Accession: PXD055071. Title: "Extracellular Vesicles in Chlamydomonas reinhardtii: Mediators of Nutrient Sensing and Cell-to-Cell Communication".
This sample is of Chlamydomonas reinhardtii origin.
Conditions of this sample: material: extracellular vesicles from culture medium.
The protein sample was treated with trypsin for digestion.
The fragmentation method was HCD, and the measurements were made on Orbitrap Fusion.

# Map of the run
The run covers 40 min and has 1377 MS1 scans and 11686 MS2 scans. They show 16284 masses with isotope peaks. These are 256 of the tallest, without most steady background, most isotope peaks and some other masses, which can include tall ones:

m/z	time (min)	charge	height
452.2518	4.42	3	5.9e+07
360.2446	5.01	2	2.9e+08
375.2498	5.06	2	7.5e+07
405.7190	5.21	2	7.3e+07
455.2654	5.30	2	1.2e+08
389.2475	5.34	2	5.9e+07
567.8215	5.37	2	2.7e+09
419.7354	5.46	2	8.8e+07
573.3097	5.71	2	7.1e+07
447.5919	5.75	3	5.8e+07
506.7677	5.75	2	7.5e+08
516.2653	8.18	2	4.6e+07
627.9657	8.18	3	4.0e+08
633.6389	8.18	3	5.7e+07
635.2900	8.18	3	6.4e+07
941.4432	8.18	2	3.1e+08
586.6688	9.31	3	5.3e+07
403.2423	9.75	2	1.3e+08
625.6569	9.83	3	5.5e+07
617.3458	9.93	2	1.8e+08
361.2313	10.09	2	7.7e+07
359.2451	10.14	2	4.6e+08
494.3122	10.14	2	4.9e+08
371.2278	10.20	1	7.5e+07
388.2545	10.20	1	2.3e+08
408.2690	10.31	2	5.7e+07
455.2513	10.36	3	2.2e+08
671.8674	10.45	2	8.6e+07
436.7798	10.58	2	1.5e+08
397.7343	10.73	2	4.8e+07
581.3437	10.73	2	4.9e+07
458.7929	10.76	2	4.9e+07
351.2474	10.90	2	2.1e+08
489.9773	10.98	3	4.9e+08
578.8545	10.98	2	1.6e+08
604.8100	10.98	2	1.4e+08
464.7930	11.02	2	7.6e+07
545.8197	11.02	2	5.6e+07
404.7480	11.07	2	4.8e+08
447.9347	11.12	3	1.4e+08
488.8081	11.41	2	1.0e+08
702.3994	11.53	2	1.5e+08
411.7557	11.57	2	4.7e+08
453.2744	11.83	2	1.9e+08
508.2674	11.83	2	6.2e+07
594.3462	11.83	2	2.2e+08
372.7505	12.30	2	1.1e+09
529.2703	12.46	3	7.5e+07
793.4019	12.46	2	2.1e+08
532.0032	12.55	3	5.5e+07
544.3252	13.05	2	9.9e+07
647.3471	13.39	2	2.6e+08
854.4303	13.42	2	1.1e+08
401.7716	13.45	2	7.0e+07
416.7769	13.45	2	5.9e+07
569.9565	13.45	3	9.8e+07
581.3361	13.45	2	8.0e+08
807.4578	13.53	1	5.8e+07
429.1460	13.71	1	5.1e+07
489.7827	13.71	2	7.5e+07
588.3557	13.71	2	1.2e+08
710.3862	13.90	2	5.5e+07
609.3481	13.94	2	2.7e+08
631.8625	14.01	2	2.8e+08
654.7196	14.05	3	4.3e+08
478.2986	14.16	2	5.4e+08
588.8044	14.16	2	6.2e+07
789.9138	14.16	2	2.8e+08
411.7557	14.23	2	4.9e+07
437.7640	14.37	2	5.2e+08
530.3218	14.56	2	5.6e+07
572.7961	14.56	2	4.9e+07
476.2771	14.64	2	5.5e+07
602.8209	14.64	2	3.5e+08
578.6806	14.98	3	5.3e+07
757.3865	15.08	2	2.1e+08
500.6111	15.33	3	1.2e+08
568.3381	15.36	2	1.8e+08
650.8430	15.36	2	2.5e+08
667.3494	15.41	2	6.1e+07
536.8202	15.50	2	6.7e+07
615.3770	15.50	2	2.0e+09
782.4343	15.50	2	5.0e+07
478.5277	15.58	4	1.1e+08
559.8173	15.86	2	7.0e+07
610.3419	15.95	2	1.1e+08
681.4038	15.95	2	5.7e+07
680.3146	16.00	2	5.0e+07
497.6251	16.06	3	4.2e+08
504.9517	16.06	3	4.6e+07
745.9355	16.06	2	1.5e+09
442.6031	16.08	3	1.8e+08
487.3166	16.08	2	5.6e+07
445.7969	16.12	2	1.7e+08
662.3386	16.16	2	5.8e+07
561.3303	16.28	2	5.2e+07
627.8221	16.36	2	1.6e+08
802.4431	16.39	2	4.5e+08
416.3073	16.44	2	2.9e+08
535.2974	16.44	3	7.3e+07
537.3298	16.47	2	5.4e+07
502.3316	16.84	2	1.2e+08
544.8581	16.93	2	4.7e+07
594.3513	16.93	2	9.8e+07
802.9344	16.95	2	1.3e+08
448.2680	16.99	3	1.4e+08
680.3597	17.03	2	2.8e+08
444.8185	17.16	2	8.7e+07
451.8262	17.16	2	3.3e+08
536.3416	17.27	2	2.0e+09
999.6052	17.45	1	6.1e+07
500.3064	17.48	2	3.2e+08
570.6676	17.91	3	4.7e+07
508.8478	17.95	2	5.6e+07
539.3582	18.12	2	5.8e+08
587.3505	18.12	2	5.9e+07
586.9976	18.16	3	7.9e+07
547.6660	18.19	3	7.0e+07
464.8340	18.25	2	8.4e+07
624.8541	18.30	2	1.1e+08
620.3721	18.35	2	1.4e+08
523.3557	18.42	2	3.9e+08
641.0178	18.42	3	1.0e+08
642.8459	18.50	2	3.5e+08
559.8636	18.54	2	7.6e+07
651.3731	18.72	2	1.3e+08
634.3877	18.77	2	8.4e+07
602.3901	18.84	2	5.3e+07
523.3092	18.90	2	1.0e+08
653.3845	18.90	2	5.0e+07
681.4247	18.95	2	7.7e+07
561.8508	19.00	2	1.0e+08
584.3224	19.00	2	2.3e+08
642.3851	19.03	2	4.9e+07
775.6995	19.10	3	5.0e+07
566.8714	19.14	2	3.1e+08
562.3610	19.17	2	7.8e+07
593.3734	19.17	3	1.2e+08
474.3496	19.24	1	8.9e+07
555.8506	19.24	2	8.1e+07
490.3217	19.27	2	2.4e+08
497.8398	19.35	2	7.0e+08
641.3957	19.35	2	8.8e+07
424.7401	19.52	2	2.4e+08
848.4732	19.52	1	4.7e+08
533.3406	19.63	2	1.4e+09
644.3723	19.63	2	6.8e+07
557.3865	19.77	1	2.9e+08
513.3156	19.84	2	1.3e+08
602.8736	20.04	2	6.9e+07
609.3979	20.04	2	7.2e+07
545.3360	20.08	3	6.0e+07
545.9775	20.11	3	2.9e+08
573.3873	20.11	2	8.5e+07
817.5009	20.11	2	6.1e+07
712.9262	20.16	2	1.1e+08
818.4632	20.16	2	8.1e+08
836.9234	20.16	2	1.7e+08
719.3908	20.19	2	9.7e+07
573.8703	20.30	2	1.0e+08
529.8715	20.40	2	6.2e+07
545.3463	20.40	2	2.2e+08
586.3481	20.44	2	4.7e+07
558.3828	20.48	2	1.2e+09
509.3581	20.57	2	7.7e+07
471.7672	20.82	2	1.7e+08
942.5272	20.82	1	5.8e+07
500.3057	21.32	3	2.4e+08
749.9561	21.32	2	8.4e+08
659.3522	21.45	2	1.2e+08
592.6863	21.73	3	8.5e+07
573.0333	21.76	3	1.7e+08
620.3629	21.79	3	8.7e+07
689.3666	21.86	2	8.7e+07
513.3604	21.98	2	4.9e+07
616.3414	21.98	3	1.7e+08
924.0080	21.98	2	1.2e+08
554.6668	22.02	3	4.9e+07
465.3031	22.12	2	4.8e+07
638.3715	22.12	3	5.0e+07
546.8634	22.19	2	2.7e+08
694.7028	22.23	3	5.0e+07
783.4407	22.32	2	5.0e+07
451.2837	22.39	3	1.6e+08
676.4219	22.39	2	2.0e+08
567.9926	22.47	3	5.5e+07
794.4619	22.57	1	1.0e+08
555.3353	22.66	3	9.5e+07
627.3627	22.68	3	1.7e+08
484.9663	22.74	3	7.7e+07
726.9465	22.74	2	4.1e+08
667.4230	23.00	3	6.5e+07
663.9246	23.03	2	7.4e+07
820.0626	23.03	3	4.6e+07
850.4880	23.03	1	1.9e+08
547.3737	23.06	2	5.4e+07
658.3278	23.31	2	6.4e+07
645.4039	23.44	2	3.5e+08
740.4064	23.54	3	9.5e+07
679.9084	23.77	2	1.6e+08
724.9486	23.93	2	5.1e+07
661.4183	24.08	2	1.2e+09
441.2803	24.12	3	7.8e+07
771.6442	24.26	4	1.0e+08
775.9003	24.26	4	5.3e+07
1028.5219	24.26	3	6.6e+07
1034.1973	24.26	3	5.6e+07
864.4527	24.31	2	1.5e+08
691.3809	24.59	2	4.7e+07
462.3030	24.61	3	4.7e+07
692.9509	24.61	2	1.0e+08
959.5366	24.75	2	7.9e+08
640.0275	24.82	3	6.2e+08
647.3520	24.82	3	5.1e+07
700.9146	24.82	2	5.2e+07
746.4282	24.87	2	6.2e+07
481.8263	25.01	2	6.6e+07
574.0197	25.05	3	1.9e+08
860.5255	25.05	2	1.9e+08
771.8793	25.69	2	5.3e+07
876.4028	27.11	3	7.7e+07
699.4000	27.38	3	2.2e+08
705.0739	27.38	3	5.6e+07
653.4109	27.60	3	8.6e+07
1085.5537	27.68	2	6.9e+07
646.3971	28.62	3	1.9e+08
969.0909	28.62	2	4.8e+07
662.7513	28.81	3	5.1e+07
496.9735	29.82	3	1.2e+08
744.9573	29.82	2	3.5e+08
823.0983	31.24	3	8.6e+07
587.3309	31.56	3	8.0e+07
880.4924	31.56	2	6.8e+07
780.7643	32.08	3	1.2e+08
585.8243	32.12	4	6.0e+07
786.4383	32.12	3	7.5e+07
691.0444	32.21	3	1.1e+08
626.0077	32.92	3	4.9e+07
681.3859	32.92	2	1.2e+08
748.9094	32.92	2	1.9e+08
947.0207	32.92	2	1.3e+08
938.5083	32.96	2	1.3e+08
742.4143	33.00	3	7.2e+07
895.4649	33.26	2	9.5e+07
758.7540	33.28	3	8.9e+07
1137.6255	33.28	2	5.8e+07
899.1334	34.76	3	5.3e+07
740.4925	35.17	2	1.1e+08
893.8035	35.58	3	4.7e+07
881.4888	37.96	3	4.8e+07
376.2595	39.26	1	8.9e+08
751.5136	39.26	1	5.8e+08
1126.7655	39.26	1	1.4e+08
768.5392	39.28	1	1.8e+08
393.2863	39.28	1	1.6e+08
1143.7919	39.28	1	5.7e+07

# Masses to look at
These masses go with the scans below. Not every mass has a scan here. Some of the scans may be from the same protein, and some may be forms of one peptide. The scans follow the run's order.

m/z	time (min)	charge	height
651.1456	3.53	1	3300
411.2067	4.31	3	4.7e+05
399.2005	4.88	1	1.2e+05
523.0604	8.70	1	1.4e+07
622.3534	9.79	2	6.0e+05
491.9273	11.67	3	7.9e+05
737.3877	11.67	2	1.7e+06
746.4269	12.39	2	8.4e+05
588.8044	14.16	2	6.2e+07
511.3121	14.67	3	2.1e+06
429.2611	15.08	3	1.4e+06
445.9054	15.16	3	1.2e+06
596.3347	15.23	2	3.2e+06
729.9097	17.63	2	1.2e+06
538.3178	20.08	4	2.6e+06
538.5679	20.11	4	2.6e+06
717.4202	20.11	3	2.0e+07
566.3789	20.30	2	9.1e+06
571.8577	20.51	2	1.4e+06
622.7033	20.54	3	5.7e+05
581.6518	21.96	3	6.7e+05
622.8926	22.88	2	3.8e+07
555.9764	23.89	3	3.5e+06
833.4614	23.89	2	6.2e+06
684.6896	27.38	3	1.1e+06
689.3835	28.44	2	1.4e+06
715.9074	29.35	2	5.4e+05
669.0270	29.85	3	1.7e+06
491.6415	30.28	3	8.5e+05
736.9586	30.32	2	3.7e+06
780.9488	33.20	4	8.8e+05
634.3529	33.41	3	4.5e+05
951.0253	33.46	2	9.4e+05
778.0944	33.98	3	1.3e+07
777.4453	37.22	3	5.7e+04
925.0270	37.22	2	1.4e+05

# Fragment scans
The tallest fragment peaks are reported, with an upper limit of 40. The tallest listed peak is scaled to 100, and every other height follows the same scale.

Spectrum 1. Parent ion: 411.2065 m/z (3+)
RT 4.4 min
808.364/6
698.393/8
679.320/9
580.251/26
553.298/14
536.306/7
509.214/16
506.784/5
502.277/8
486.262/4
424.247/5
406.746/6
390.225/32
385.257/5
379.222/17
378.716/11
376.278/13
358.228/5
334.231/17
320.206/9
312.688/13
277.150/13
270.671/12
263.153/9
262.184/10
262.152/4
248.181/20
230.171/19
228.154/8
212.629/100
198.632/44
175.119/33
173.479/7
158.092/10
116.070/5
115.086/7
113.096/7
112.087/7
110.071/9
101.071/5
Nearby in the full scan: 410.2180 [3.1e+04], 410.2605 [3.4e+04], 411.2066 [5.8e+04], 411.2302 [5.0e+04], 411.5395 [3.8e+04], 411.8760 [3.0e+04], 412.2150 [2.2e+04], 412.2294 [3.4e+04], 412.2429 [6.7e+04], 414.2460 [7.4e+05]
Ranked matches:
1. (tmt)-H(cam)EVASC(cam)SR: 0.90
Interpreted peaks: {"110.071": "imm H", "112.087": "imm R-NH3", "158.092": "y1-NH3+", "175.119": "y1+", "212.629": "b1++", "230.171": "intact tag", "262.152": "y2+", "277.150": "b2++", "424.247": "b1+", "509.214": "y4+", "553.298": "b2+", "580.251": "y5+", "679.320": "y6+", "808.364": "y7+"}

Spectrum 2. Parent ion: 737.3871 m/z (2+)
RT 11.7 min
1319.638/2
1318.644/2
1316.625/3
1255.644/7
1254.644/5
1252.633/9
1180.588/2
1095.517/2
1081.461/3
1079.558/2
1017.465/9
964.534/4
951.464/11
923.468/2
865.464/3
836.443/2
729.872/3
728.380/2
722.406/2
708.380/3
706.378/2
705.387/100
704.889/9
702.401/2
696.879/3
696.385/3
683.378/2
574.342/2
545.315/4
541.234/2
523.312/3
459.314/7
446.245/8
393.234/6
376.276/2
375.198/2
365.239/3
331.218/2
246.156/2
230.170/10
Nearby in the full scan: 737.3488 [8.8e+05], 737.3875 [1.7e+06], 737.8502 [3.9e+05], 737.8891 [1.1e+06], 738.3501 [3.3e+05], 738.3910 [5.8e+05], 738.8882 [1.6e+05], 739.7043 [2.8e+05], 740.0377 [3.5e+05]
Ranked matches:
1. (tmt)-TDVYQDM(ox)K(tmt): 0.99
Interpreted peaks: {"230.170": "intact tag", "331.218": "b1+", "376.276": "y1+", "446.245": "b2+", "459.314": "y2-CH4SO+", "523.312": "y2+", "545.315": "b3+", "574.342": "y3-CH4SO+", "702.401": "y4-CH4SO+", "705.387": "p-CH4SO++", "708.380": "b4+", "728.380": "p-H2O++", "836.443": "b5+", "865.464": "y5-CH4SO+", "923.468": "a6+", "951.464": "b6+", "964.534": "y6-CH4SO+", "1079.558": "y7-CH4SO+"}

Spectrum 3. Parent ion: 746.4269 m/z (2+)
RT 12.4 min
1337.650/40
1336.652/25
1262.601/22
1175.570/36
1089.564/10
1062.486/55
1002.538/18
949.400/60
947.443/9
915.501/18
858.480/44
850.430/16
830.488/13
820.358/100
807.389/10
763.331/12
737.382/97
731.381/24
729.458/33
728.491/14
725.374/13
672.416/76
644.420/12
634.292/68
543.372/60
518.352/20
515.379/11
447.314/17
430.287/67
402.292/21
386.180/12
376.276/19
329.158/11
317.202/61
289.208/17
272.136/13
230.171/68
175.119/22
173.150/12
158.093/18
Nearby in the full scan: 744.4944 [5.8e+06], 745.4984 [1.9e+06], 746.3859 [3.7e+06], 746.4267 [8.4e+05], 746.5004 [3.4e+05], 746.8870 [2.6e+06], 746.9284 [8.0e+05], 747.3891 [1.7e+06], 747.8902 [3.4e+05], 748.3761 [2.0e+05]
Ranked matches:
1. (tmt)-SASQAEAIEK(tmt): 0.50
2. (tmt)-ISLTERC(cam)NLR picked at isotope +1: 0.10
3. another sequence or form: 0.40
Another sequence also explains some of the peaks.
Interpreted peaks (first sequence): {"230.171": "intact tag", "289.208": "a1+", "317.202": "b1+", "376.276": "y1+", "672.416": "y4-NH3+"}
Likely co-fragmented peptide: (tmt)-SLLEGEGSSGGGGR (2+, m/z 746.38): y1+ 175.119, b2+ 430.287, b3+ 543.372, y8+ 634.292, y9+ 763.331, y10+ 820.358, b6+ 858.480, b7+ 915.501, y11+ 949.400, y12+ 1062.486, b9+ 1089.564, y13+ 1175.570

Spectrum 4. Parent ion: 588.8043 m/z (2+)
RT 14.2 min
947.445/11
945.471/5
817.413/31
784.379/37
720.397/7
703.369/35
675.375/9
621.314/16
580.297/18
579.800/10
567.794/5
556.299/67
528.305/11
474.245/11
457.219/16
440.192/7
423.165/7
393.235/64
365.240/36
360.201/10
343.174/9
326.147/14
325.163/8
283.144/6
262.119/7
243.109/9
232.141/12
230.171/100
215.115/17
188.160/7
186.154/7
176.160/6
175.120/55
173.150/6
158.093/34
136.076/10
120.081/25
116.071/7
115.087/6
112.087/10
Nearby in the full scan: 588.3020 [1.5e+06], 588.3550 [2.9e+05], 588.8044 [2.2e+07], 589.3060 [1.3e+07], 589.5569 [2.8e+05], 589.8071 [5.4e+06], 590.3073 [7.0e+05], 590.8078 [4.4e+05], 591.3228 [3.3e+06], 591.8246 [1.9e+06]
Ranked matches:
1. (tmt)-YYFNQGR: 0.99
Interpreted peaks: {"112.087": "imm R-NH3", "120.081": "imm F", "136.076": "imm Y", "158.093": "y1-NH3+", "175.120": "y1+", "215.115": "y2-NH3+", "230.171": "intact tag", "232.141": "y2+", "243.109": "internal NQ", "262.119": "internal FN", "343.174": "y3-NH3+", "360.201": "y3+", "365.240": "a1+", "393.235": "b1+", "457.219": "y4-NH3+", "474.245": "y4+", "528.305": "a2+", "556.299": "b2+", "579.800": "p-H2O++", "580.297": "p-NH3++", "621.314": "y5+", "675.375": "a3+", "703.369": "b3+", "784.379": "y6+", "817.413": "b4+", "945.471": "b5+"}

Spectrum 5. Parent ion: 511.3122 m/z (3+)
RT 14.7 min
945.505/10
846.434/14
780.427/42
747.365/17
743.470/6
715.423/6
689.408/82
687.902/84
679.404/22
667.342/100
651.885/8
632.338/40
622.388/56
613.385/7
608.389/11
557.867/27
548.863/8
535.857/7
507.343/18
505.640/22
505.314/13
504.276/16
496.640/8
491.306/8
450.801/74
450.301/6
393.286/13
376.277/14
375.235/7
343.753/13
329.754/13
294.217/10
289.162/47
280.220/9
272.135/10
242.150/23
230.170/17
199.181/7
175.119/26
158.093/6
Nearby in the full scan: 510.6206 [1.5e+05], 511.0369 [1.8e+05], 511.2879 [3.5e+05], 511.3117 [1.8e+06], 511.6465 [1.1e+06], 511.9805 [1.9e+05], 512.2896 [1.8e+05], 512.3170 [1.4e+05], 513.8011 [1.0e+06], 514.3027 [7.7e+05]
Ranked matches:
1. (tmt)-K(tmt)VVDLTENR: 0.99
Interpreted peaks: {"158.093": "y1-NH3+", "175.119": "y1+", "230.170": "intact tag", "272.135": "y2-NH3+", "289.162": "y2+", "294.217": "b1++", "343.753": "b2++", "393.286": "b3++", "450.801": "b4++", "505.314": "p-H2O+++", "505.640": "p-NH3+++", "507.343": "b5++", "548.863": "b6-H2O++", "557.867": "b6++", "613.385": "b7-H2O++", "622.388": "b7++", "632.338": "y5+", "679.404": "b8++", "747.365": "y6+", "846.434": "y7+", "945.505": "y8+"}

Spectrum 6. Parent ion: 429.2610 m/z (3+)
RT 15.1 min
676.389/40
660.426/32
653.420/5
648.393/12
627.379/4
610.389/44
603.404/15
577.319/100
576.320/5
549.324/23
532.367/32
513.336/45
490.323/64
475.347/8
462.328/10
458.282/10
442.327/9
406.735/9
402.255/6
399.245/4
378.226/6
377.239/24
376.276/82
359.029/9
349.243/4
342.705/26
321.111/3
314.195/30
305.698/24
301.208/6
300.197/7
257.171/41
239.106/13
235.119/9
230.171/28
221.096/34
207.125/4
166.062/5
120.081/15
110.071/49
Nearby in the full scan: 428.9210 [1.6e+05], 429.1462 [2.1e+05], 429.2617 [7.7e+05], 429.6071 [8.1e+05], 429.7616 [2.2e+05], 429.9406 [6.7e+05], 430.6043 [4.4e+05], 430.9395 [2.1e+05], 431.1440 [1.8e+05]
Ranked matches:
1. (tmt)-AEFVPHK(tmt): 0.90
Interpreted peaks: {"110.071": "imm H", "120.081": "imm F", "207.125": "internal PH-CO", "230.171": "intact tag", "235.119": "internal PH", "257.171": "y2++", "301.208": "b1+", "305.698": "y3++", "376.276": "y1+", "402.255": "a2+", "513.336": "y2+", "549.324": "a3+", "577.319": "b3+", "610.389": "y3+", "648.393": "a4+", "676.389": "b4+"}

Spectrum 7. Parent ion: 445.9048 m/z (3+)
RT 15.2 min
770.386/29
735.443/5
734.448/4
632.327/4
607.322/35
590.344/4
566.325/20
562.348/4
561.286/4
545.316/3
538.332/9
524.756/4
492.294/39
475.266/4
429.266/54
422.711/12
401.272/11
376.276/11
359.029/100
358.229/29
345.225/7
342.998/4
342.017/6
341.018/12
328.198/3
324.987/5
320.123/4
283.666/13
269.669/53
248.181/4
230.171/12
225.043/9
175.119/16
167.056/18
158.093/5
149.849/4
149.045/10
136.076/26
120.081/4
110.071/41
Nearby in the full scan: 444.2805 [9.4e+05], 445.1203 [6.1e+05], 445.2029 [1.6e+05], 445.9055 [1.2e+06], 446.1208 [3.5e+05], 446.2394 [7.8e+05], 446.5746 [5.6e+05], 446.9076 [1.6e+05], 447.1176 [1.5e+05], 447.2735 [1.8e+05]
Ranked matches:
1. (tmt)-QAHYDFGLR: 0.99
Interpreted peaks: {"110.071": "imm H", "120.081": "imm F", "136.076": "imm Y", "158.093": "y1-NH3+", "175.119": "y1+", "230.171": "intact tag", "283.666": "b3++", "320.123": "internal DFG", "328.198": "y3-NH3+", "345.225": "y3+", "358.229": "b1+", "401.272": "a2+", "422.711": "b5++", "429.266": "b2+", "475.266": "y4-NH3+", "492.294": "y4+", "524.756": "b7++", "538.332": "a3+", "566.325": "b3+", "607.322": "y5+", "770.386": "y6+"}

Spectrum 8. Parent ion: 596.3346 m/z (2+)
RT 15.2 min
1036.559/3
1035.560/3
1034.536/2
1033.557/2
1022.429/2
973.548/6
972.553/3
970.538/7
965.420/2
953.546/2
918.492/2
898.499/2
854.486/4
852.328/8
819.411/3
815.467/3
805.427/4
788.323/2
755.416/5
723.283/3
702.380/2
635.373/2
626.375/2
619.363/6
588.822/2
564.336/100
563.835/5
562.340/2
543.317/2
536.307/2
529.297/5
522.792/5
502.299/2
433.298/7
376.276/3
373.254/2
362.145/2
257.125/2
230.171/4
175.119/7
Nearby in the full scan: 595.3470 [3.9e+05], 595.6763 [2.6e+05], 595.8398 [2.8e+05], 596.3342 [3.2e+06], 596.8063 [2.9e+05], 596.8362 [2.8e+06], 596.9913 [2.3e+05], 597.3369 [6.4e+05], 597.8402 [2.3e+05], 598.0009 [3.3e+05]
Ranked matches:
1. (tmt)-M(ox)LAEEVVR: 0.90
Interpreted peaks: {"175.119": "y1+", "230.171": "intact tag", "373.254": "y3+", "502.299": "y4+", "543.317": "b3-H2O+", "564.336": "p-CH4SO++", "626.375": "b4-CH4SO+", "702.380": "y6+", "755.416": "b5-CH4SO+", "815.467": "y7+", "819.411": "b5+", "854.486": "b6-CH4SO+", "918.492": "b6+", "953.546": "b7-CH4SO+"}

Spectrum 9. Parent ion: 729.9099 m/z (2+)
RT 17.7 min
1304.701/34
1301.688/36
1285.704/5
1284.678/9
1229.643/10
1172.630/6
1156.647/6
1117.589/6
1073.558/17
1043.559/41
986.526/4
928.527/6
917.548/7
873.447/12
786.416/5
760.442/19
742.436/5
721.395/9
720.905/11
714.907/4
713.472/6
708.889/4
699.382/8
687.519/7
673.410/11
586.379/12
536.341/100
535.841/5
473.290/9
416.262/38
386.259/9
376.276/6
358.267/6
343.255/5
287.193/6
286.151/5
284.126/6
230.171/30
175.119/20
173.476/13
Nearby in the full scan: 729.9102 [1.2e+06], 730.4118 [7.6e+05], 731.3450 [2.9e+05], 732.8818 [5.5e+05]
Ranked matches:
1. (tmt)-GVSLSSPADLQR: 0.99
Interpreted peaks: {"175.119": "y1+", "230.171": "intact tag", "284.126": "internal PAD", "286.151": "y2-NH3+", "287.193": "b1+", "358.267": "a2+", "386.259": "b2+", "416.262": "y3+", "473.290": "b3+", "586.379": "b4+", "673.410": "b5+", "699.382": "y6+", "720.905": "p-H2O++", "721.395": "p-NH3++", "742.436": "b6-H2O+", "760.442": "b6+", "786.416": "y7+", "873.447": "y8+", "928.527": "b8+", "986.526": "y9+", "1043.559": "b9+", "1073.558": "y10+", "1156.647": "b10+", "1172.630": "y11+"}

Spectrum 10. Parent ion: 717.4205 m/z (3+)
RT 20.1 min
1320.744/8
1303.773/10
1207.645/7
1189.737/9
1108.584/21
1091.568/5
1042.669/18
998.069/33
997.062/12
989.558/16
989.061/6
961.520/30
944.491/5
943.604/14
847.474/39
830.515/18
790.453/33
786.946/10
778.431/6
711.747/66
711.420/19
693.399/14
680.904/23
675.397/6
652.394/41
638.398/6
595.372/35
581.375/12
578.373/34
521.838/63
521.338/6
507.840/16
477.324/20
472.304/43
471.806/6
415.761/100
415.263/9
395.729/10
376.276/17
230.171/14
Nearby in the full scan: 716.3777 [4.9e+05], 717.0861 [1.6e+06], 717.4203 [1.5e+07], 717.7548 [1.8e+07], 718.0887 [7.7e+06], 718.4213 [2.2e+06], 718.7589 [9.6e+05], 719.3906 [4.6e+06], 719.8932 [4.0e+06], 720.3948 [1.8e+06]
Ranked matches:
1. (tmt)-K(tmt)QDIVFNGPDTTK(tmt): 0.99
Interpreted peaks: {"230.171": "intact tag", "376.276": "y1+", "395.729": "y5++", "415.761": "b3++", "472.304": "b4++", "477.324": "y2+", "521.838": "b5++", "578.373": "y3+", "595.372": "b6++", "652.394": "b7++", "680.904": "b8++", "693.399": "y4+", "711.420": "p-H2O+++", "711.747": "p-NH3+++", "778.431": "b10-NH3++", "786.946": "b10++", "790.453": "y5+", "830.515": "b3+", "847.474": "y6+", "943.604": "b4+", "944.491": "y7-NH3+", "961.520": "y7+", "1042.669": "b5+", "1091.568": "y8-NH3+", "1108.584": "y8+", "1189.737": "b6+", "1207.645": "y9+", "1303.773": "b7+", "1320.744": "y10+"}

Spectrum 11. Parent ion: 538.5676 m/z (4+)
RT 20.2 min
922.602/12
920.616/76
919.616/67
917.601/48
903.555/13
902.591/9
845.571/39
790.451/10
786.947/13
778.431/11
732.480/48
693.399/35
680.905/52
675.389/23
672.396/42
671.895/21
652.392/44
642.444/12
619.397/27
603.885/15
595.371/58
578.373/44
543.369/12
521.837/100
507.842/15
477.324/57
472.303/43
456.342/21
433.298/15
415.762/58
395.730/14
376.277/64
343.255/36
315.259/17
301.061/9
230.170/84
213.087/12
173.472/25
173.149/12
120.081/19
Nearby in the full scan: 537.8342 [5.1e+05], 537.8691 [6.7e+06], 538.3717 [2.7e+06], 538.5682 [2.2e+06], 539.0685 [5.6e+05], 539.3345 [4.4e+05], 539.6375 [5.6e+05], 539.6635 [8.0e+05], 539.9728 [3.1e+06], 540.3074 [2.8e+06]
Ranked matches:
1. (tmt)-K(tmt)QDIVFNGPDTTK(tmt) picked at isotope +1: 0.99
Interpreted peaks: {"120.081": "imm F", "213.087": "internal PD", "230.170": "intact tag", "376.277": "y1+", "395.730": "y5++", "415.762": "b3++", "472.303": "b4++", "477.324": "y2+", "521.837": "b5++", "578.373": "y3+", "595.371": "b6++", "652.392": "b7++", "671.895": "b8-H2O++", "672.396": "b8-NH3++", "675.389": "y4-H2O+", "680.905": "b8++", "693.399": "y4+", "778.431": "b10-NH3++", "786.947": "b10++", "790.451": "y5+"}

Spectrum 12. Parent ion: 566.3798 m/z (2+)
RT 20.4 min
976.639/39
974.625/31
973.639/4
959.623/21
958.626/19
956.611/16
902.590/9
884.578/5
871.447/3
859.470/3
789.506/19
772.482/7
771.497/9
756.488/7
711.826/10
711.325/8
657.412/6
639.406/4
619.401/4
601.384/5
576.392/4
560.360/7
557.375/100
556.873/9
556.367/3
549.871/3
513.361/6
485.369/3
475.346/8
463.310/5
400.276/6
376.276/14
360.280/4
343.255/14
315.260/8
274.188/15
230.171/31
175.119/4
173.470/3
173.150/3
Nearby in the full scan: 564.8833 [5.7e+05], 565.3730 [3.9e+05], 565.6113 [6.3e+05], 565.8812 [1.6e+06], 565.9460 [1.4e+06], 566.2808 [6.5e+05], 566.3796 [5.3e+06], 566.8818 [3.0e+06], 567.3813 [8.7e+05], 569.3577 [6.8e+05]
Ranked matches:
1. (tmt)-LGLSGVK(tmt): 0.60
2. another sequence or form: 0.40
Interpreted peaks: {"230.171": "intact tag", "315.260": "a1+", "343.255": "b1+", "376.276": "y1+", "400.276": "b2+", "475.346": "y2+", "485.369": "a3+", "513.361": "b3+", "557.375": "p-H2O++", "601.384": "y4-H2O+", "619.401": "y4+", "639.406": "b5-H2O+", "657.412": "b5+", "756.488": "b6+", "771.497": "y6-H2O+", "772.482": "y6-NH3+", "789.506": "y6+"}

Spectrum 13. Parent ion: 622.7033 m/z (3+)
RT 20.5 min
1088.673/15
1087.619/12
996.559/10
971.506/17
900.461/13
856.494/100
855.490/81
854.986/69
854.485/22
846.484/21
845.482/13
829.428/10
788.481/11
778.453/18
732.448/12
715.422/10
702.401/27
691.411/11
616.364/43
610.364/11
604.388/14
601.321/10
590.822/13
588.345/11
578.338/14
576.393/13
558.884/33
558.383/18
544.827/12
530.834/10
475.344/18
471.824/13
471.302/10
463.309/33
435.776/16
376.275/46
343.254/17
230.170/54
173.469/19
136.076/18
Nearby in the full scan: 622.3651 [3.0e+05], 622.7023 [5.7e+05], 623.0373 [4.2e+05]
Ranked matches:
1. (tmt)-GK(tmt)PEAFSLDSK(tmt): 0.99
Interpreted peaks: {"230.170": "intact tag", "376.275": "y1+", "435.776": "b4++", "463.309": "y2+", "544.827": "b6++", "578.338": "y3+", "588.345": "b7++", "702.401": "b9++", "778.453": "y5+", "996.559": "y7+"}
Likely co-fragmented peptide: (tmt)-NEQLDAAYQEVK(tmt) (3+, m/z 622.67): y2+ 475.344, y3+ 604.388, y4+ 732.448, b5+ 829.428, b6+ 900.461, b7+ 971.506

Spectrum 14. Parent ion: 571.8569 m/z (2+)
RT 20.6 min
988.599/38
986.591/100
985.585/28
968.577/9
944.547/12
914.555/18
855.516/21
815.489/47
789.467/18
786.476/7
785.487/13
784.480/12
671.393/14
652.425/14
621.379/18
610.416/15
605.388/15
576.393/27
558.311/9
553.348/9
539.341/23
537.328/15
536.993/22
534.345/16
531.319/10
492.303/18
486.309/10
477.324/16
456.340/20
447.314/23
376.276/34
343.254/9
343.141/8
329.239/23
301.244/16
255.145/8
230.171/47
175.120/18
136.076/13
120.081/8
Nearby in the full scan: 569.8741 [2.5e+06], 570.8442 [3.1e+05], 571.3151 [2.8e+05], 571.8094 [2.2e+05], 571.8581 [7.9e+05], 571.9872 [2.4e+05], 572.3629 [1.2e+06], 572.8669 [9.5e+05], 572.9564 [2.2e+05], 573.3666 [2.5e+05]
Ranked matches:
1. (tmt)-QAELLAIR: 0.90
Interpreted peaks: {"175.120": "y1+", "230.171": "intact tag", "558.311": "b3+", "671.393": "b4+", "784.480": "b5+", "785.487": "y7+", "855.516": "b6+"}

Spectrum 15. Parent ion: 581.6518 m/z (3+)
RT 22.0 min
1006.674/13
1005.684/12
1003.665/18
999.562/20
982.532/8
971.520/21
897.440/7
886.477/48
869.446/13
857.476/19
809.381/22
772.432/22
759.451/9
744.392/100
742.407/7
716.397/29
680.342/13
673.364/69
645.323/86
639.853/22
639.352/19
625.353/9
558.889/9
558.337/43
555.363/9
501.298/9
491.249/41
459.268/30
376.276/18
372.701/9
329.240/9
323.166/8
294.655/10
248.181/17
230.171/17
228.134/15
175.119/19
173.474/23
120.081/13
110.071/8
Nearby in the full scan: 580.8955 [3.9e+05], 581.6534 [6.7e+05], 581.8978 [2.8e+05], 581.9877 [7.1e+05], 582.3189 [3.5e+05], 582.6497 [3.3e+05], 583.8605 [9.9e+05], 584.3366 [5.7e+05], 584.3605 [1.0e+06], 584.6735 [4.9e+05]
Ranked matches:
1. (tmt)-TC(cam)PGVLNVDVGVQR: 0.99
Interpreted peaks: {"175.119": "y1+", "228.134": "internal LN", "230.171": "intact tag", "459.268": "y4+", "491.249": "b2+", "558.337": "y5+", "645.323": "b4+", "673.364": "y6+", "716.397": "a5+", "744.392": "b5+", "772.432": "y7+", "857.476": "b6+", "869.446": "y8-NH3+", "886.477": "y8+", "971.520": "b7+", "982.532": "y9-NH3+", "999.562": "y9+"}

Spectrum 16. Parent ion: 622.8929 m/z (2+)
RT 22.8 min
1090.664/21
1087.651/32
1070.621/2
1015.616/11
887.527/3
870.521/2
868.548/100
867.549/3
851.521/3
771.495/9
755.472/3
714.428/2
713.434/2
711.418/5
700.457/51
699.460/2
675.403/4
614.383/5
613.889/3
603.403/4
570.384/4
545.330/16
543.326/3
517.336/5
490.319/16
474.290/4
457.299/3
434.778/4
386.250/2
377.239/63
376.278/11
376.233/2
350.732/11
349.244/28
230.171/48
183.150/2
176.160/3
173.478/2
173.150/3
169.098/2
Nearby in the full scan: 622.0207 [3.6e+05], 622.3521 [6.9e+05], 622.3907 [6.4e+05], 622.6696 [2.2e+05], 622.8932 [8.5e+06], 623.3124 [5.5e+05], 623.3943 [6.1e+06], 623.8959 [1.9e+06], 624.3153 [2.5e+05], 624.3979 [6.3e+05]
Ranked matches:
1. (tmt)-FPAPINK(tmt): 0.99
Interpreted peaks: {"169.098": "internal PA", "230.171": "intact tag", "349.244": "a1+", "350.732": "y4++", "376.278": "y1+", "377.239": "b1+", "386.250": "y5++", "434.778": "y6++", "474.290": "b2+", "490.319": "y2+", "517.336": "a3+", "545.330": "b3+", "603.403": "y3+", "613.889": "p-H2O++", "614.383": "p-NH3++", "700.457": "y4+", "755.472": "b5+", "771.495": "y5+", "851.521": "y6-NH3+", "868.548": "y6+"}

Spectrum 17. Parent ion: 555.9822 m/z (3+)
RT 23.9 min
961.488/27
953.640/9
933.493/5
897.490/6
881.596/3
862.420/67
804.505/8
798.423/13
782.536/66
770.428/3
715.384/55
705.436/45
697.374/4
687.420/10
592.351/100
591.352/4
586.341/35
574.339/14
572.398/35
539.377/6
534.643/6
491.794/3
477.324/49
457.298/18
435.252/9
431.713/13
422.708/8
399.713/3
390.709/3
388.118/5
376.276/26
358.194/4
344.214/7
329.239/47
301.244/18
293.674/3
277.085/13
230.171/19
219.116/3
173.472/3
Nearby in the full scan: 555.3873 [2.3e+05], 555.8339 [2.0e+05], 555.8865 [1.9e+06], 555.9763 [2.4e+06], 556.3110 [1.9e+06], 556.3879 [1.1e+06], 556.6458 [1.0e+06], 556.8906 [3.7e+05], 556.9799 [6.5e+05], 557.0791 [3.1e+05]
Ranked matches:
1. (tmt)-NLEEM(ox)VLDTK(tmt): 0.90
Interpreted peaks: {"230.171": "intact tag", "277.085": "internal EM(ox)", "344.214": "b1+", "376.276": "y1+", "457.298": "b2+", "477.324": "y2+", "534.643": "p-CH4SO+++", "574.339": "y3-H2O+", "586.341": "b3+", "592.351": "y3+", "687.420": "y4-H2O+", "697.374": "b4-H2O+", "705.436": "y4+", "715.384": "b4+", "798.423": "b5-CH4SO+", "804.505": "y5+", "862.420": "b5+", "897.490": "b6-CH4SO+", "933.493": "a6+", "961.488": "b6+"}

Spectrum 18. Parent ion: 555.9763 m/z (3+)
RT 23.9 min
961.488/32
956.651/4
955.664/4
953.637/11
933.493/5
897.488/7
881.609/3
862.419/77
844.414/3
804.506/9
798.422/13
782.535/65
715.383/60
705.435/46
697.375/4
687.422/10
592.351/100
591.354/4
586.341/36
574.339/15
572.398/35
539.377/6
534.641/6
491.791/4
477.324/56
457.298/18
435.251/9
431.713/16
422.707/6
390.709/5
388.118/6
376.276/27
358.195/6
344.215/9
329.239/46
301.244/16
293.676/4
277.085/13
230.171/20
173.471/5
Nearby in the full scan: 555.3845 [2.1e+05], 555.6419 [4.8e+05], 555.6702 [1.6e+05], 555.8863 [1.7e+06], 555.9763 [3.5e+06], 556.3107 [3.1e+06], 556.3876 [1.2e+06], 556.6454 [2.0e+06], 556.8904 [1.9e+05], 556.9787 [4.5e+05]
The same precursor as scan 17 and at about the same time. The peaks in common include scan 17's b4+, b5+, b6+, y1+, y2+, y3+, y4+ and y5+.
Ranked matches:
1. (tmt)-NLEEM(ox)VLDTK(tmt): 0.99
Interpreted peaks: {"230.171": "intact tag", "277.085": "internal EM(ox)", "344.215": "b1+", "376.276": "y1+", "457.298": "b2+", "477.324": "y2+", "534.641": "p-CH4SO+++", "574.339": "y3-H2O+", "586.341": "b3+", "592.351": "y3+", "687.422": "y4-H2O+", "697.375": "b4-H2O+", "705.435": "y4+", "715.383": "b4+", "798.422": "b5-CH4SO+", "804.506": "y5+", "844.414": "b5-H2O+", "862.419": "b5+", "897.488": "b6-CH4SO+", "933.493": "a6+", "961.488": "b6+"}

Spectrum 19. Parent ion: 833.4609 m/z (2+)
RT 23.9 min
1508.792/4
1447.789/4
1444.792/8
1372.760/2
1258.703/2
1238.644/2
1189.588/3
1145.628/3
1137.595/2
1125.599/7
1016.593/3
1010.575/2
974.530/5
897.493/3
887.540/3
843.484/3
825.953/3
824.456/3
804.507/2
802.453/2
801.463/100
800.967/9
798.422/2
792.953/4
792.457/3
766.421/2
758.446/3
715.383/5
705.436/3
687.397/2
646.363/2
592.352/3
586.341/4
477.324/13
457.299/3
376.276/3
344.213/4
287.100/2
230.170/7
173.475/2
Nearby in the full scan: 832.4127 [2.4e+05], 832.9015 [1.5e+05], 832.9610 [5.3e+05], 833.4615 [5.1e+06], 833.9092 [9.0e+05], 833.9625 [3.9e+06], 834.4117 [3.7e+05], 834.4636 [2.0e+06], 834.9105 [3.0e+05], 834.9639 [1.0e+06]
Same neutral mass as scan 18, in a different charge state and at about the same time. The peaks in common include that scan's b2+, b3+, b4+, y1+, y2+, y3+, y4+ and y5+.
Ranked matches:
1. (tmt)-NLEEM(ox)VLDTK(tmt): 0.99
Interpreted peaks: {"230.170": "intact tag", "344.213": "b1+", "376.276": "y1+", "457.299": "b2+", "477.324": "y2+", "586.341": "b3+", "592.352": "y3+", "705.436": "y4+", "715.383": "b4+", "798.422": "b5-CH4SO+", "801.463": "p-CH4SO++", "804.507": "y5+", "824.456": "p-H2O++", "887.540": "y6-CH4SO+", "897.493": "b6-CH4SO+", "1010.575": "b7-CH4SO+", "1125.599": "b8-CH4SO+", "1145.628": "y8-CH4SO+", "1258.703": "y9-CH4SO+"}

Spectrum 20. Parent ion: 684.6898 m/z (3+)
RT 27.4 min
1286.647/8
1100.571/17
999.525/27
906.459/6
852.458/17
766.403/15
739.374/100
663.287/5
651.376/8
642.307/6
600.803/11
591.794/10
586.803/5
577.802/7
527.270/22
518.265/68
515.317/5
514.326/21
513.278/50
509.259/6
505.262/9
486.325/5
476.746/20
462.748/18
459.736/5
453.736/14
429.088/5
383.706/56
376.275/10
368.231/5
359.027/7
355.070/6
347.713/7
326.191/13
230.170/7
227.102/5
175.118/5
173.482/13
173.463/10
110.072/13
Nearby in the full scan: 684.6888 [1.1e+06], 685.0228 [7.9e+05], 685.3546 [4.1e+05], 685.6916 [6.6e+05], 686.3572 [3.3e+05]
Ranked matches:
1. (tmt)-GGGLHDWTFLPEPSPGR: 0.99
Interpreted peaks: {"110.072": "imm H", "175.118": "y1+", "227.102": "internal PE", "230.170": "intact tag", "326.191": "b5++", "383.706": "b6++", "476.746": "b7++", "513.278": "y5+", "518.265": "b8-H2O++", "527.270": "b8++", "591.794": "b9-H2O++", "600.803": "b9++", "651.376": "b5+", "739.374": "y7+", "766.403": "b6+", "852.458": "y8+", "999.525": "y9+", "1100.571": "y10+", "1286.647": "y11+"}

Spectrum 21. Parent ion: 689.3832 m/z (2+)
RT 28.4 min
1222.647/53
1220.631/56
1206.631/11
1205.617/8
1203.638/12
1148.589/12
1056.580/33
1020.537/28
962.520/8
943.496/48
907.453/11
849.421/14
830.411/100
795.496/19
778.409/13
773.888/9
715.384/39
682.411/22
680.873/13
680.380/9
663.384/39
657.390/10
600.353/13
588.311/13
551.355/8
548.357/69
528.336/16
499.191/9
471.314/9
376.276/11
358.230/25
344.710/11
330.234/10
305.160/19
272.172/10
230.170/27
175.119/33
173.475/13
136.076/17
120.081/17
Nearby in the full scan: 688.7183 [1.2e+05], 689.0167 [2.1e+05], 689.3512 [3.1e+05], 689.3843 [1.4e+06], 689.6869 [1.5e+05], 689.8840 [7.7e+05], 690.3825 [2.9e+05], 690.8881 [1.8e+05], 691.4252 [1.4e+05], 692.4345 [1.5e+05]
Ranked matches:
1. (tmt)-QLEDDLLFR: 0.99
Interpreted peaks: {"120.081": "imm F", "175.119": "y1+", "230.170": "intact tag", "305.160": "y2-NH3+", "330.234": "a1+", "358.230": "b1+", "471.314": "b2+", "548.357": "y4+", "600.353": "b3+", "663.384": "y5+", "680.380": "p-H2O++", "680.873": "p-NH3++", "715.384": "b4+", "778.409": "y6+", "830.411": "b5+", "907.453": "y7+", "943.496": "b6+", "1020.537": "y8+", "1056.580": "b7+", "1203.638": "b8+"}

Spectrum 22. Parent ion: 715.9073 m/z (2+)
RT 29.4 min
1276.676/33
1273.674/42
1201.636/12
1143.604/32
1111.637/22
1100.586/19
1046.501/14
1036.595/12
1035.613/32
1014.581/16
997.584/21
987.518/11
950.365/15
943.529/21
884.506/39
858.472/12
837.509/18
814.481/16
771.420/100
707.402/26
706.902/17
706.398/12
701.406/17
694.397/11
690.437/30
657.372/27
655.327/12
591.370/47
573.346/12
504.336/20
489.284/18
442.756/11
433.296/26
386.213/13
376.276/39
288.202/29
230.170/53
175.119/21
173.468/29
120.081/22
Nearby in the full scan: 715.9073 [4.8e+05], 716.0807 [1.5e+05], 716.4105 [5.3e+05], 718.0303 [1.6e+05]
Ranked matches:
1. (tmt)-TLEQIEAELR: 0.99
Interpreted peaks: {"175.119": "y1+", "230.170": "intact tag", "288.202": "y2+", "573.346": "b3+", "701.406": "b4+", "706.902": "p-H2O++", "707.402": "p-NH3++", "814.481": "b5+", "858.472": "y7+", "943.529": "b6+", "987.518": "y8+", "1014.581": "b7+", "1100.586": "y9+", "1143.604": "b8+"}

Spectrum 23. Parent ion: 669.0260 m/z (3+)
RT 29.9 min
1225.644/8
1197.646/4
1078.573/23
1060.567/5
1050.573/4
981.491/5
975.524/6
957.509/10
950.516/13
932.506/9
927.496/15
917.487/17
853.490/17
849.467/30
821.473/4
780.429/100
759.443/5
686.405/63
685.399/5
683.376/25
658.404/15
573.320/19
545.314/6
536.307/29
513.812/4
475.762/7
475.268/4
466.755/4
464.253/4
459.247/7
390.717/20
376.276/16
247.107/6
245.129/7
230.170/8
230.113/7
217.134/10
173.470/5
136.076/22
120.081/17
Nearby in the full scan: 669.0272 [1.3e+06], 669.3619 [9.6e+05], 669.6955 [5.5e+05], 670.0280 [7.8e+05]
Ranked matches:
1. (tmt)-AQSGLYTQFPFC(cam)K(tmt): 0.99
Interpreted peaks: {"120.081": "imm F", "136.076": "imm Y", "217.134": "internal FP-CO", "230.113": "internal TQ", "230.170": "intact tag", "245.129": "internal FP", "376.276": "y1+", "390.717": "y4++", "464.253": "y5++", "536.307": "y2+", "573.320": "b4+", "683.376": "y3+", "686.405": "b5+", "780.429": "y4+", "821.473": "a6+", "849.467": "b6+", "927.496": "y5+", "932.506": "b7-H2O+", "950.516": "b7+", "1050.573": "a8+", "1060.567": "b8-H2O+", "1078.573": "b8+", "1197.646": "a9+", "1225.644": "b9+"}

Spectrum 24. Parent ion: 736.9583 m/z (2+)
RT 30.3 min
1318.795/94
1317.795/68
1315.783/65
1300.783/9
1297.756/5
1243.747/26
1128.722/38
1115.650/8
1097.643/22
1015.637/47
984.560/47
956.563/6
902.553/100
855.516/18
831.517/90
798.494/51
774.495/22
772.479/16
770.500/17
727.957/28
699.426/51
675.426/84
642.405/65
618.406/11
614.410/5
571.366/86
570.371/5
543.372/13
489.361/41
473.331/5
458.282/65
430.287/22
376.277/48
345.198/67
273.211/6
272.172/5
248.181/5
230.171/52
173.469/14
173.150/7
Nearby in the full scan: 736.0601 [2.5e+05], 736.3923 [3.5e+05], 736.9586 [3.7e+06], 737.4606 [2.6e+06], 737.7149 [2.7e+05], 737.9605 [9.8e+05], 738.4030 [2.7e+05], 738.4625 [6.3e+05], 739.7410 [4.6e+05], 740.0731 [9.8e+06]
Ranked matches:
1. (tmt)-DLLAGVGELK(tmt): 0.99
Interpreted peaks: {"230.171": "intact tag", "345.198": "b1+", "376.277": "y1+", "430.287": "a2+", "458.282": "b2+", "489.361": "y2+", "543.372": "a3+", "571.366": "b3+", "614.410": "a4+", "618.406": "y3+", "642.405": "b4+", "675.426": "y4+", "699.426": "b5+", "727.957": "p-H2O++", "770.500": "a6+", "774.495": "y5+", "798.494": "b6+", "831.517": "y6+", "855.516": "b7+", "902.553": "y7+", "956.563": "a8+", "984.560": "b8+", "1015.637": "y8+", "1097.643": "b9+", "1128.722": "y9+"}

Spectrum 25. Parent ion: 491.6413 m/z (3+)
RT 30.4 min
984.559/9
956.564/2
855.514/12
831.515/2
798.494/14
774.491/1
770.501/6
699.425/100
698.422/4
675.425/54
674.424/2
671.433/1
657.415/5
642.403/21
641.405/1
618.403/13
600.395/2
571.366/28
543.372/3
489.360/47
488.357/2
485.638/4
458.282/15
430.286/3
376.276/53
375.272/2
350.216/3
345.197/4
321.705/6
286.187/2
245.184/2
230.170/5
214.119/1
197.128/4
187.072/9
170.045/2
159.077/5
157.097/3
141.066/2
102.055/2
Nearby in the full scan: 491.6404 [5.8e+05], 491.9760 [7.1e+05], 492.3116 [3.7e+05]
The same neutral mass as scan 24, at another charge and at about the same time. Recurring here: that scan's b7+, b8+, y1+, y2+, y3+, y4+, y5+ and y6+.
Ranked matches:
1. (tmt)-DLLAGVGELK(tmt): 0.99
Interpreted peaks: {"102.055": "imm E", "157.097": "internal GV", "159.077": "internal GE-CO", "187.072": "internal GE", "214.119": "internal GVG", "230.170": "intact tag", "245.184": "y2++", "345.197": "b1+", "376.276": "y1+", "430.286": "a2+", "458.282": "b2+", "485.638": "p-H2O+++", "489.360": "y2+", "543.372": "a3+", "571.366": "b3+", "600.395": "y3-H2O+", "618.403": "y3+", "642.403": "b4+", "657.415": "y4-H2O+", "671.433": "a5+", "675.425": "y4+", "699.425": "b5+", "770.501": "a6+", "774.491": "y5+", "798.494": "b6+", "831.515": "y6+", "855.514": "b7+", "956.564": "a8+", "984.559": "b8+"}

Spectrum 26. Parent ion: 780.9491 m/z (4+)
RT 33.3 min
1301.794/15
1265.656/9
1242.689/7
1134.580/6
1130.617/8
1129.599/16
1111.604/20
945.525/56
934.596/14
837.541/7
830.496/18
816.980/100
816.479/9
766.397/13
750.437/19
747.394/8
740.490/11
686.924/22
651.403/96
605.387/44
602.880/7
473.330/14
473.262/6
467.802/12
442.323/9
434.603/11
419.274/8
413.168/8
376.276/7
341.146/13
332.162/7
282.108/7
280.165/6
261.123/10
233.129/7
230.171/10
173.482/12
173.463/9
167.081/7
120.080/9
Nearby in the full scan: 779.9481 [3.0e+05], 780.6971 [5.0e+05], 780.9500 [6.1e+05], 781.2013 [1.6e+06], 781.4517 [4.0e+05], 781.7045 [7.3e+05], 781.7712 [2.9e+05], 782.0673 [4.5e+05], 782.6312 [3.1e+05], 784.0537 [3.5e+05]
Ranked matches:
1. (tmt)-VLYPQDPSIFVPYAPPK(tmt)PYNK(tmt): 0.99
Interpreted peaks: {"120.080": "imm F", "230.171": "intact tag", "233.129": "internal YP-CO", "261.123": "internal YP", "332.162": "internal PYA", "341.146": "internal PQD", "376.276": "y1+", "434.603": "y7+++", "442.323": "b2+", "602.880": "y6++", "605.387": "b3+", "651.403": "y7++", "686.924": "y8++", "750.437": "y4+", "816.980": "y10++", "830.496": "b5+", "945.525": "b6+", "1111.604": "b8-H2O+", "1129.599": "b8+", "1242.689": "b9+", "1301.794": "y7+"}

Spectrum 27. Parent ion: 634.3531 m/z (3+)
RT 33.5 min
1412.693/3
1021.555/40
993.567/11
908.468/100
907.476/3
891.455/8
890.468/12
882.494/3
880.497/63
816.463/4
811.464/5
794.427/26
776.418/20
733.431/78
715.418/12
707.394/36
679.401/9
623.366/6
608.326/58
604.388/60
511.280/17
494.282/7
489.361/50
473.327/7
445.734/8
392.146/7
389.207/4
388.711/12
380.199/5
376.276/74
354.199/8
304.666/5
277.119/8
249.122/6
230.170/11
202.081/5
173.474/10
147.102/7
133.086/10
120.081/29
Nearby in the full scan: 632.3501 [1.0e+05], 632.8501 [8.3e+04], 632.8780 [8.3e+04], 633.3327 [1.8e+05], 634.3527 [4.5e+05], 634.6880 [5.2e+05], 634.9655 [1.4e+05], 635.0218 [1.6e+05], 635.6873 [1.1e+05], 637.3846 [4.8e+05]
Ranked matches:
1. (tmt)-TYNVSNLFEDIK(tmt): 0.99
Interpreted peaks: {"120.081": "imm F", "202.081": "internal SN", "230.170": "intact tag", "249.122": "internal FE-CO", "277.119": "internal FE", "376.276": "y1+", "392.146": "internal FED", "489.361": "y2+", "494.282": "b2+", "604.388": "y3+", "608.326": "b3+", "679.401": "a4+", "707.394": "b4+", "715.418": "y4-H2O+", "733.431": "y4+", "776.418": "b5-H2O+", "794.427": "b5+", "880.497": "y5+", "908.468": "b6+", "1021.555": "b7+", "1412.693": "b10+"}

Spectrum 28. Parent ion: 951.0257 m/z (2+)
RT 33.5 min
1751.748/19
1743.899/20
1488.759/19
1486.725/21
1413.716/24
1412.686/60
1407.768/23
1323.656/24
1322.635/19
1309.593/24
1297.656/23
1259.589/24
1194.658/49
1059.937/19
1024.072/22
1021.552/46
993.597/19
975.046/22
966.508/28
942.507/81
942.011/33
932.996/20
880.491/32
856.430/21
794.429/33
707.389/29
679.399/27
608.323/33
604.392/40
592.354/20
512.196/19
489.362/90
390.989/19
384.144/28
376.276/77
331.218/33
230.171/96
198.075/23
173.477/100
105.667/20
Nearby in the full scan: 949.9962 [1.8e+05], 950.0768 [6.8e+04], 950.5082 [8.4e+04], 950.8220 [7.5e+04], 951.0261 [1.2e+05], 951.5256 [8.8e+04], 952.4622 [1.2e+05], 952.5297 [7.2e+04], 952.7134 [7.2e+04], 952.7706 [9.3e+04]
The same neutral mass as scan 27, at another charge and at about the same time. The peaks in common include scan 27's b4+, b5+, b7+, b10+, y1+, y2+, y3+ and y5+.
Ranked matches:
1. (tmt)-TYNVSNLFEDIK(tmt): 0.99
Interpreted peaks: {"230.171": "intact tag", "331.218": "b1+", "376.276": "y1+", "489.362": "y2+", "604.392": "y3+", "608.323": "b3+", "679.399": "a4+", "707.389": "b4+", "794.429": "b5+", "880.491": "y5+", "942.011": "p-H2O++", "942.507": "p-NH3++", "993.597": "y6+", "1021.552": "b7+", "1194.658": "y8+", "1297.656": "b9+", "1407.768": "y10+", "1412.686": "b10+"}

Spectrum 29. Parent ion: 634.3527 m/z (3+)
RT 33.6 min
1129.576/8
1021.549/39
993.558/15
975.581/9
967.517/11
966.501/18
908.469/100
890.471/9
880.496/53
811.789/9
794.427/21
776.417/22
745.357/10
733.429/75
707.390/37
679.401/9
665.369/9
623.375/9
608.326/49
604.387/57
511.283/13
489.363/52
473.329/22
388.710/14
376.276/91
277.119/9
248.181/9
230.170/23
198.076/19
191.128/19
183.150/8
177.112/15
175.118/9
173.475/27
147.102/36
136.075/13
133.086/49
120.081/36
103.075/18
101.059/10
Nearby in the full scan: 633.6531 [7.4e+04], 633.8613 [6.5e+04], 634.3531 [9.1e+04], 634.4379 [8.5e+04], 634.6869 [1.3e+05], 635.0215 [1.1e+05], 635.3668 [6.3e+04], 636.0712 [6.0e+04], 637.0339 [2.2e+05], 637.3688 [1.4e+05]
The same neutral mass as scan 28, at another charge and at about the same time. The peaks in common include scan 28's b3+, b4+, b5+, b7+, y1+, y2+, y3+ and y5+.
Ranked matches:
1. (tmt)-TYNVSNLFEDIK(tmt): 0.99
Interpreted peaks: {"120.081": "imm F", "136.075": "imm Y", "230.170": "intact tag", "277.119": "internal FE", "376.276": "y1+", "489.363": "y2+", "604.387": "y3+", "608.326": "b3+", "679.401": "a4+", "707.390": "b4+", "733.429": "y4+", "776.417": "b5-H2O+", "794.427": "b5+", "880.496": "y5+", "890.471": "b6-H2O+", "908.469": "b6+", "975.581": "y6-H2O+", "993.558": "a7+", "1021.549": "b7+"}

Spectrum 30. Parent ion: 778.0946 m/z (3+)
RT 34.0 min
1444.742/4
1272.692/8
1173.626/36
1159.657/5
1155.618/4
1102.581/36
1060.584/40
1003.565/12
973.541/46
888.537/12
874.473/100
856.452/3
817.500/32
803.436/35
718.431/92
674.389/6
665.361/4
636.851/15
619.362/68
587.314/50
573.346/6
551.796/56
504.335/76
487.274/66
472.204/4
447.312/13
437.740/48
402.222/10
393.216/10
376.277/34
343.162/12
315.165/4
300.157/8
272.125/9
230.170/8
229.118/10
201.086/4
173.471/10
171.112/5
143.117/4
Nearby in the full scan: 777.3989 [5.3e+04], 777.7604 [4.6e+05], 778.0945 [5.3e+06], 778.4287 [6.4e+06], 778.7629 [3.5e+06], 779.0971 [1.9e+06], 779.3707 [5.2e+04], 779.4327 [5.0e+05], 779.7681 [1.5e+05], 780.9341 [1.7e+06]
Ranked matches:
1. (tmt)-ELTTEAVEAVGDAVVDGAK(tmt): 0.99
Interpreted peaks: {"143.117": "internal AV-CO", "171.112": "internal AV", "201.086": "internal EA", "229.118": "internal VE", "230.170": "intact tag", "272.125": "internal VGD", "300.157": "internal EAV", "343.162": "internal AVGD", "376.277": "y1+", "447.312": "y2+", "504.335": "y3+", "573.346": "b3+", "587.314": "y16+++", "619.362": "y4+", "674.389": "b4+", "718.431": "y5+", "803.436": "b5+", "817.500": "y6+", "874.473": "b6+", "888.537": "y7+", "973.541": "b7+", "1003.565": "y8+", "1060.584": "y9+", "1102.581": "b8+", "1155.618": "b9-H2O+", "1159.657": "y10+", "1173.626": "b9+", "1272.692": "b10+", "1444.742": "b12+"}

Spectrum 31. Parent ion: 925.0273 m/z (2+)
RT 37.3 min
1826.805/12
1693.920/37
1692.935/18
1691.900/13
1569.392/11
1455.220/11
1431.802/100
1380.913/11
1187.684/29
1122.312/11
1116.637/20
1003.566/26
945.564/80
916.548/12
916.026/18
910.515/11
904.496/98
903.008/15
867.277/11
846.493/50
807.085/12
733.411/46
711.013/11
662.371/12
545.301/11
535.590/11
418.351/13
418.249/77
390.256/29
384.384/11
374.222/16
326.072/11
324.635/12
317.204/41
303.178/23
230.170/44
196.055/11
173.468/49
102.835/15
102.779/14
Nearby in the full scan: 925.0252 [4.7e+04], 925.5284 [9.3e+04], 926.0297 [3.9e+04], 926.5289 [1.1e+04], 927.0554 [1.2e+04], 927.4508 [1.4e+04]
Ranked matches:
1. (tmt)-STPFALVPYVLEAGR: 0.99
Interpreted peaks: {"230.170": "intact tag", "303.178": "y3+", "317.204": "b1+", "390.256": "a2+", "418.249": "b2+", "545.301": "y5+", "662.371": "b4+", "733.411": "b5+", "846.493": "b6+", "904.496": "y8+", "916.026": "p-H2O++", "945.564": "b7+", "1003.566": "y9+", "1116.637": "y10+", "1187.684": "y11+", "1431.802": "y13+"}

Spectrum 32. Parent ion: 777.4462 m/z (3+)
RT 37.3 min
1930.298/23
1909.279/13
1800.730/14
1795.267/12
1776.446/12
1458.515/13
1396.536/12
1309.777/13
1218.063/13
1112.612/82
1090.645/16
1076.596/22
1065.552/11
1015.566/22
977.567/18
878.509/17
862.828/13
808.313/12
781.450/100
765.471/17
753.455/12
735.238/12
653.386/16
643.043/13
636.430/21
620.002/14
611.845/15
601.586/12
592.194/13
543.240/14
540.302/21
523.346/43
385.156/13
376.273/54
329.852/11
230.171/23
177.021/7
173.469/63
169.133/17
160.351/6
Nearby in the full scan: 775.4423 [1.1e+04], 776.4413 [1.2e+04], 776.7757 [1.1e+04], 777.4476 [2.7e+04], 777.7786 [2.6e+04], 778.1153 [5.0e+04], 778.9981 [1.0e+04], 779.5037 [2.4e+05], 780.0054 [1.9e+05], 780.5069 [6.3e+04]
Ranked matches:
1. (tmt)-YFLQPVLQPSYELFK(tmt): 0.99
Interpreted peaks: {"230.171": "intact tag", "376.273": "y1+", "523.346": "y2+", "540.302": "b2+", "611.845": "y8-H2O++", "636.430": "y3+", "653.386": "b3+", "753.455": "a4+", "765.471": "y4+", "781.450": "b4+", "878.509": "b5+", "977.567": "b6+", "1015.566": "y6+", "1090.645": "b7+", "1112.612": "y7+"}

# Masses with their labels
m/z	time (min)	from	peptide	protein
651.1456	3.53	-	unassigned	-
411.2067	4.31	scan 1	(tmt)-H(cam)EVASC(cam)SR	Uncharacterized protein (A0A2K3DL28)
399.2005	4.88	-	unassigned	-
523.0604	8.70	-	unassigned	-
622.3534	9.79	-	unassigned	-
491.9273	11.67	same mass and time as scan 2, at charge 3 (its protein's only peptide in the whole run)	(tmt)-TDVYQDM(ox)K(tmt)	plc (rests on one peptide)
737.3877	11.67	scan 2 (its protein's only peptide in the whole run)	(tmt)-TDVYQDM(ox)K(tmt)	plc (rests on one peptide)
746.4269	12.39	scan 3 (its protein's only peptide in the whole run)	(tmt)-SASQAEAIEK(tmt) (uncertain)	adenylate kinase (A8JDN2), if the peptide is right (rests on one peptide)
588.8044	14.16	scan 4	(tmt)-YYFNQGR	Pherophorin domain-containing protein (A0A2K3DQU3)
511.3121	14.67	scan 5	(tmt)-K(tmt)VVDLTENR	ODA2
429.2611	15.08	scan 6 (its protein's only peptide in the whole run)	(tmt)-AEFVPHK(tmt)	Uncharacterized protein (A0A2K3E632) (rests on one peptide)
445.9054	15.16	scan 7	(tmt)-QAHYDFGLR	ODA2
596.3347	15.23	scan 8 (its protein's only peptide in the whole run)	(tmt)-M(ox)LAEEVVR	Uncharacterized protein (A0A2K3DS55) (rests on one peptide)
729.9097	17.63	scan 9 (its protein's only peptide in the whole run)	(tmt)-GVSLSSPADLQR	valine--tRNA ligase (A0A2K3DL88) (rests on one peptide)
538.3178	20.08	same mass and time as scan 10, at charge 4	(tmt)-K(tmt)QDIVFNGPDTTK(tmt)	4Fe-4S ferredoxin-type domain-containing protein (A0A2K3DZ46)
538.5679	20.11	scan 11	(tmt)-K(tmt)QDIVFNGPDTTK(tmt) picked at isotope +1	4Fe-4S ferredoxin-type domain-containing protein (A0A2K3DZ46)
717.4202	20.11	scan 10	(tmt)-K(tmt)QDIVFNGPDTTK(tmt)	4Fe-4S ferredoxin-type domain-containing protein (A0A2K3DZ46)
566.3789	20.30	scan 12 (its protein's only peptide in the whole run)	(tmt)-LGLSGVK(tmt) (uncertain)	Uncharacterized protein (A0A2K3DAE9), if the peptide is right (rests on one peptide)
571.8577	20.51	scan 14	(tmt)-QAELLAIR	ODA2
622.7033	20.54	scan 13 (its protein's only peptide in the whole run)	(tmt)-GK(tmt)PEAFSLDSK(tmt)	DUF924 domain-containing protein (A0A2K3DJU8) (rests on one peptide)
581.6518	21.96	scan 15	(tmt)-TC(cam)PGVLNVDVGVQR	4Fe-4S ferredoxin-type domain-containing protein (A0A2K3DZ46)
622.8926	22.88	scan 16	(tmt)-FPAPINK(tmt)	RPL10A
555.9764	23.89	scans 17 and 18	(tmt)-NLEEM(ox)VLDTK(tmt)	RPL10A
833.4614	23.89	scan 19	(tmt)-NLEEM(ox)VLDTK(tmt)	RPL10A
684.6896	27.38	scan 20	(tmt)-GGGLHDWTFLPEPSPGR	Uncharacterized protein (A0A2K3DL28)
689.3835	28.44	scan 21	(tmt)-QLEDDLLFR	a variant or close relative of ODA2
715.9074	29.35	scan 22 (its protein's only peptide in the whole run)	(tmt)-TLEQIEAELR	Major facilitator superfamily (MFS) profile domain-containing protein (A8IX73) (rests on one peptide)
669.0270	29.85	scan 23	(tmt)-AQSGLYTQFPFC(cam)K(tmt)	Pherophorin domain-containing protein (A0A2K3DQU3)
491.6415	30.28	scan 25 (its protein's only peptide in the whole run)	(tmt)-DLLAGVGELK(tmt)	Glycine--tRNA ligase (A0A2K3DRT1) (rests on one peptide)
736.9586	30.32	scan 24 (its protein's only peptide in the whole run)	(tmt)-DLLAGVGELK(tmt)	Glycine--tRNA ligase (A0A2K3DRT1) (rests on one peptide)
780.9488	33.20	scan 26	(tmt)-VLYPQDPSIFVPYAPPK(tmt)PYNK(tmt)	4Fe-4S ferredoxin-type domain-containing protein (A0A2K3DZ46)
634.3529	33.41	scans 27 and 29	(tmt)-TYNVSNLFEDIK(tmt)	a variant or close relative of ODA2
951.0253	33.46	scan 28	(tmt)-TYNVSNLFEDIK(tmt)	a variant or close relative of ODA2
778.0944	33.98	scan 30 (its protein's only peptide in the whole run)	(tmt)-ELTTEAVEAVGDAVVDGAK(tmt)	Uncharacterized protein (A0A2K3CYS9) (rests on one peptide)
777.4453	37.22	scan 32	(tmt)-YFLQPVLQPSYELFK(tmt)	ODA2
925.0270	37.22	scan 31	(tmt)-STPFALVPYVLEAGR	Pherophorin domain-containing protein (A0A2K3DQU3)

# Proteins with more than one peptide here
- Scans 1 and 20: 2 peptides of Uncharacterized protein (CHLRE_07g346950v5, A0A2K3DL28). These scans cover residues 4-20 and 25-32 of its 237 residues.
- Scans 4, 23 and 31: 3 peptides of Pherophorin domain-containing protein (CHLRE_06g299150v5, A0A2K3DQU3). These scans cover residues 30-42, 294-300 and 422-436 of its 572 residues.
- Scans 5, 7, 14, 21, 27, 28, 29 and 32: 6 peptides of Dynein gamma chain, flagellar outer arm (ODA2, Q39575) or of its close relatives.
- Scans 10, 11, 15 and 26: 3 peptides of 4Fe-4S ferredoxin-type domain-containing protein (CHLRE_03g204450v5, A0A2K3DZ46). These scans cover residues 688-714 and 851-871 of its 877 residues.
- Scans 16, 17, 18 and 19: 2 peptides of Large ribosomal subunit protein uL1 (RPL10A, Q9SW75). These scans cover residues 132-148 of its 213 residues.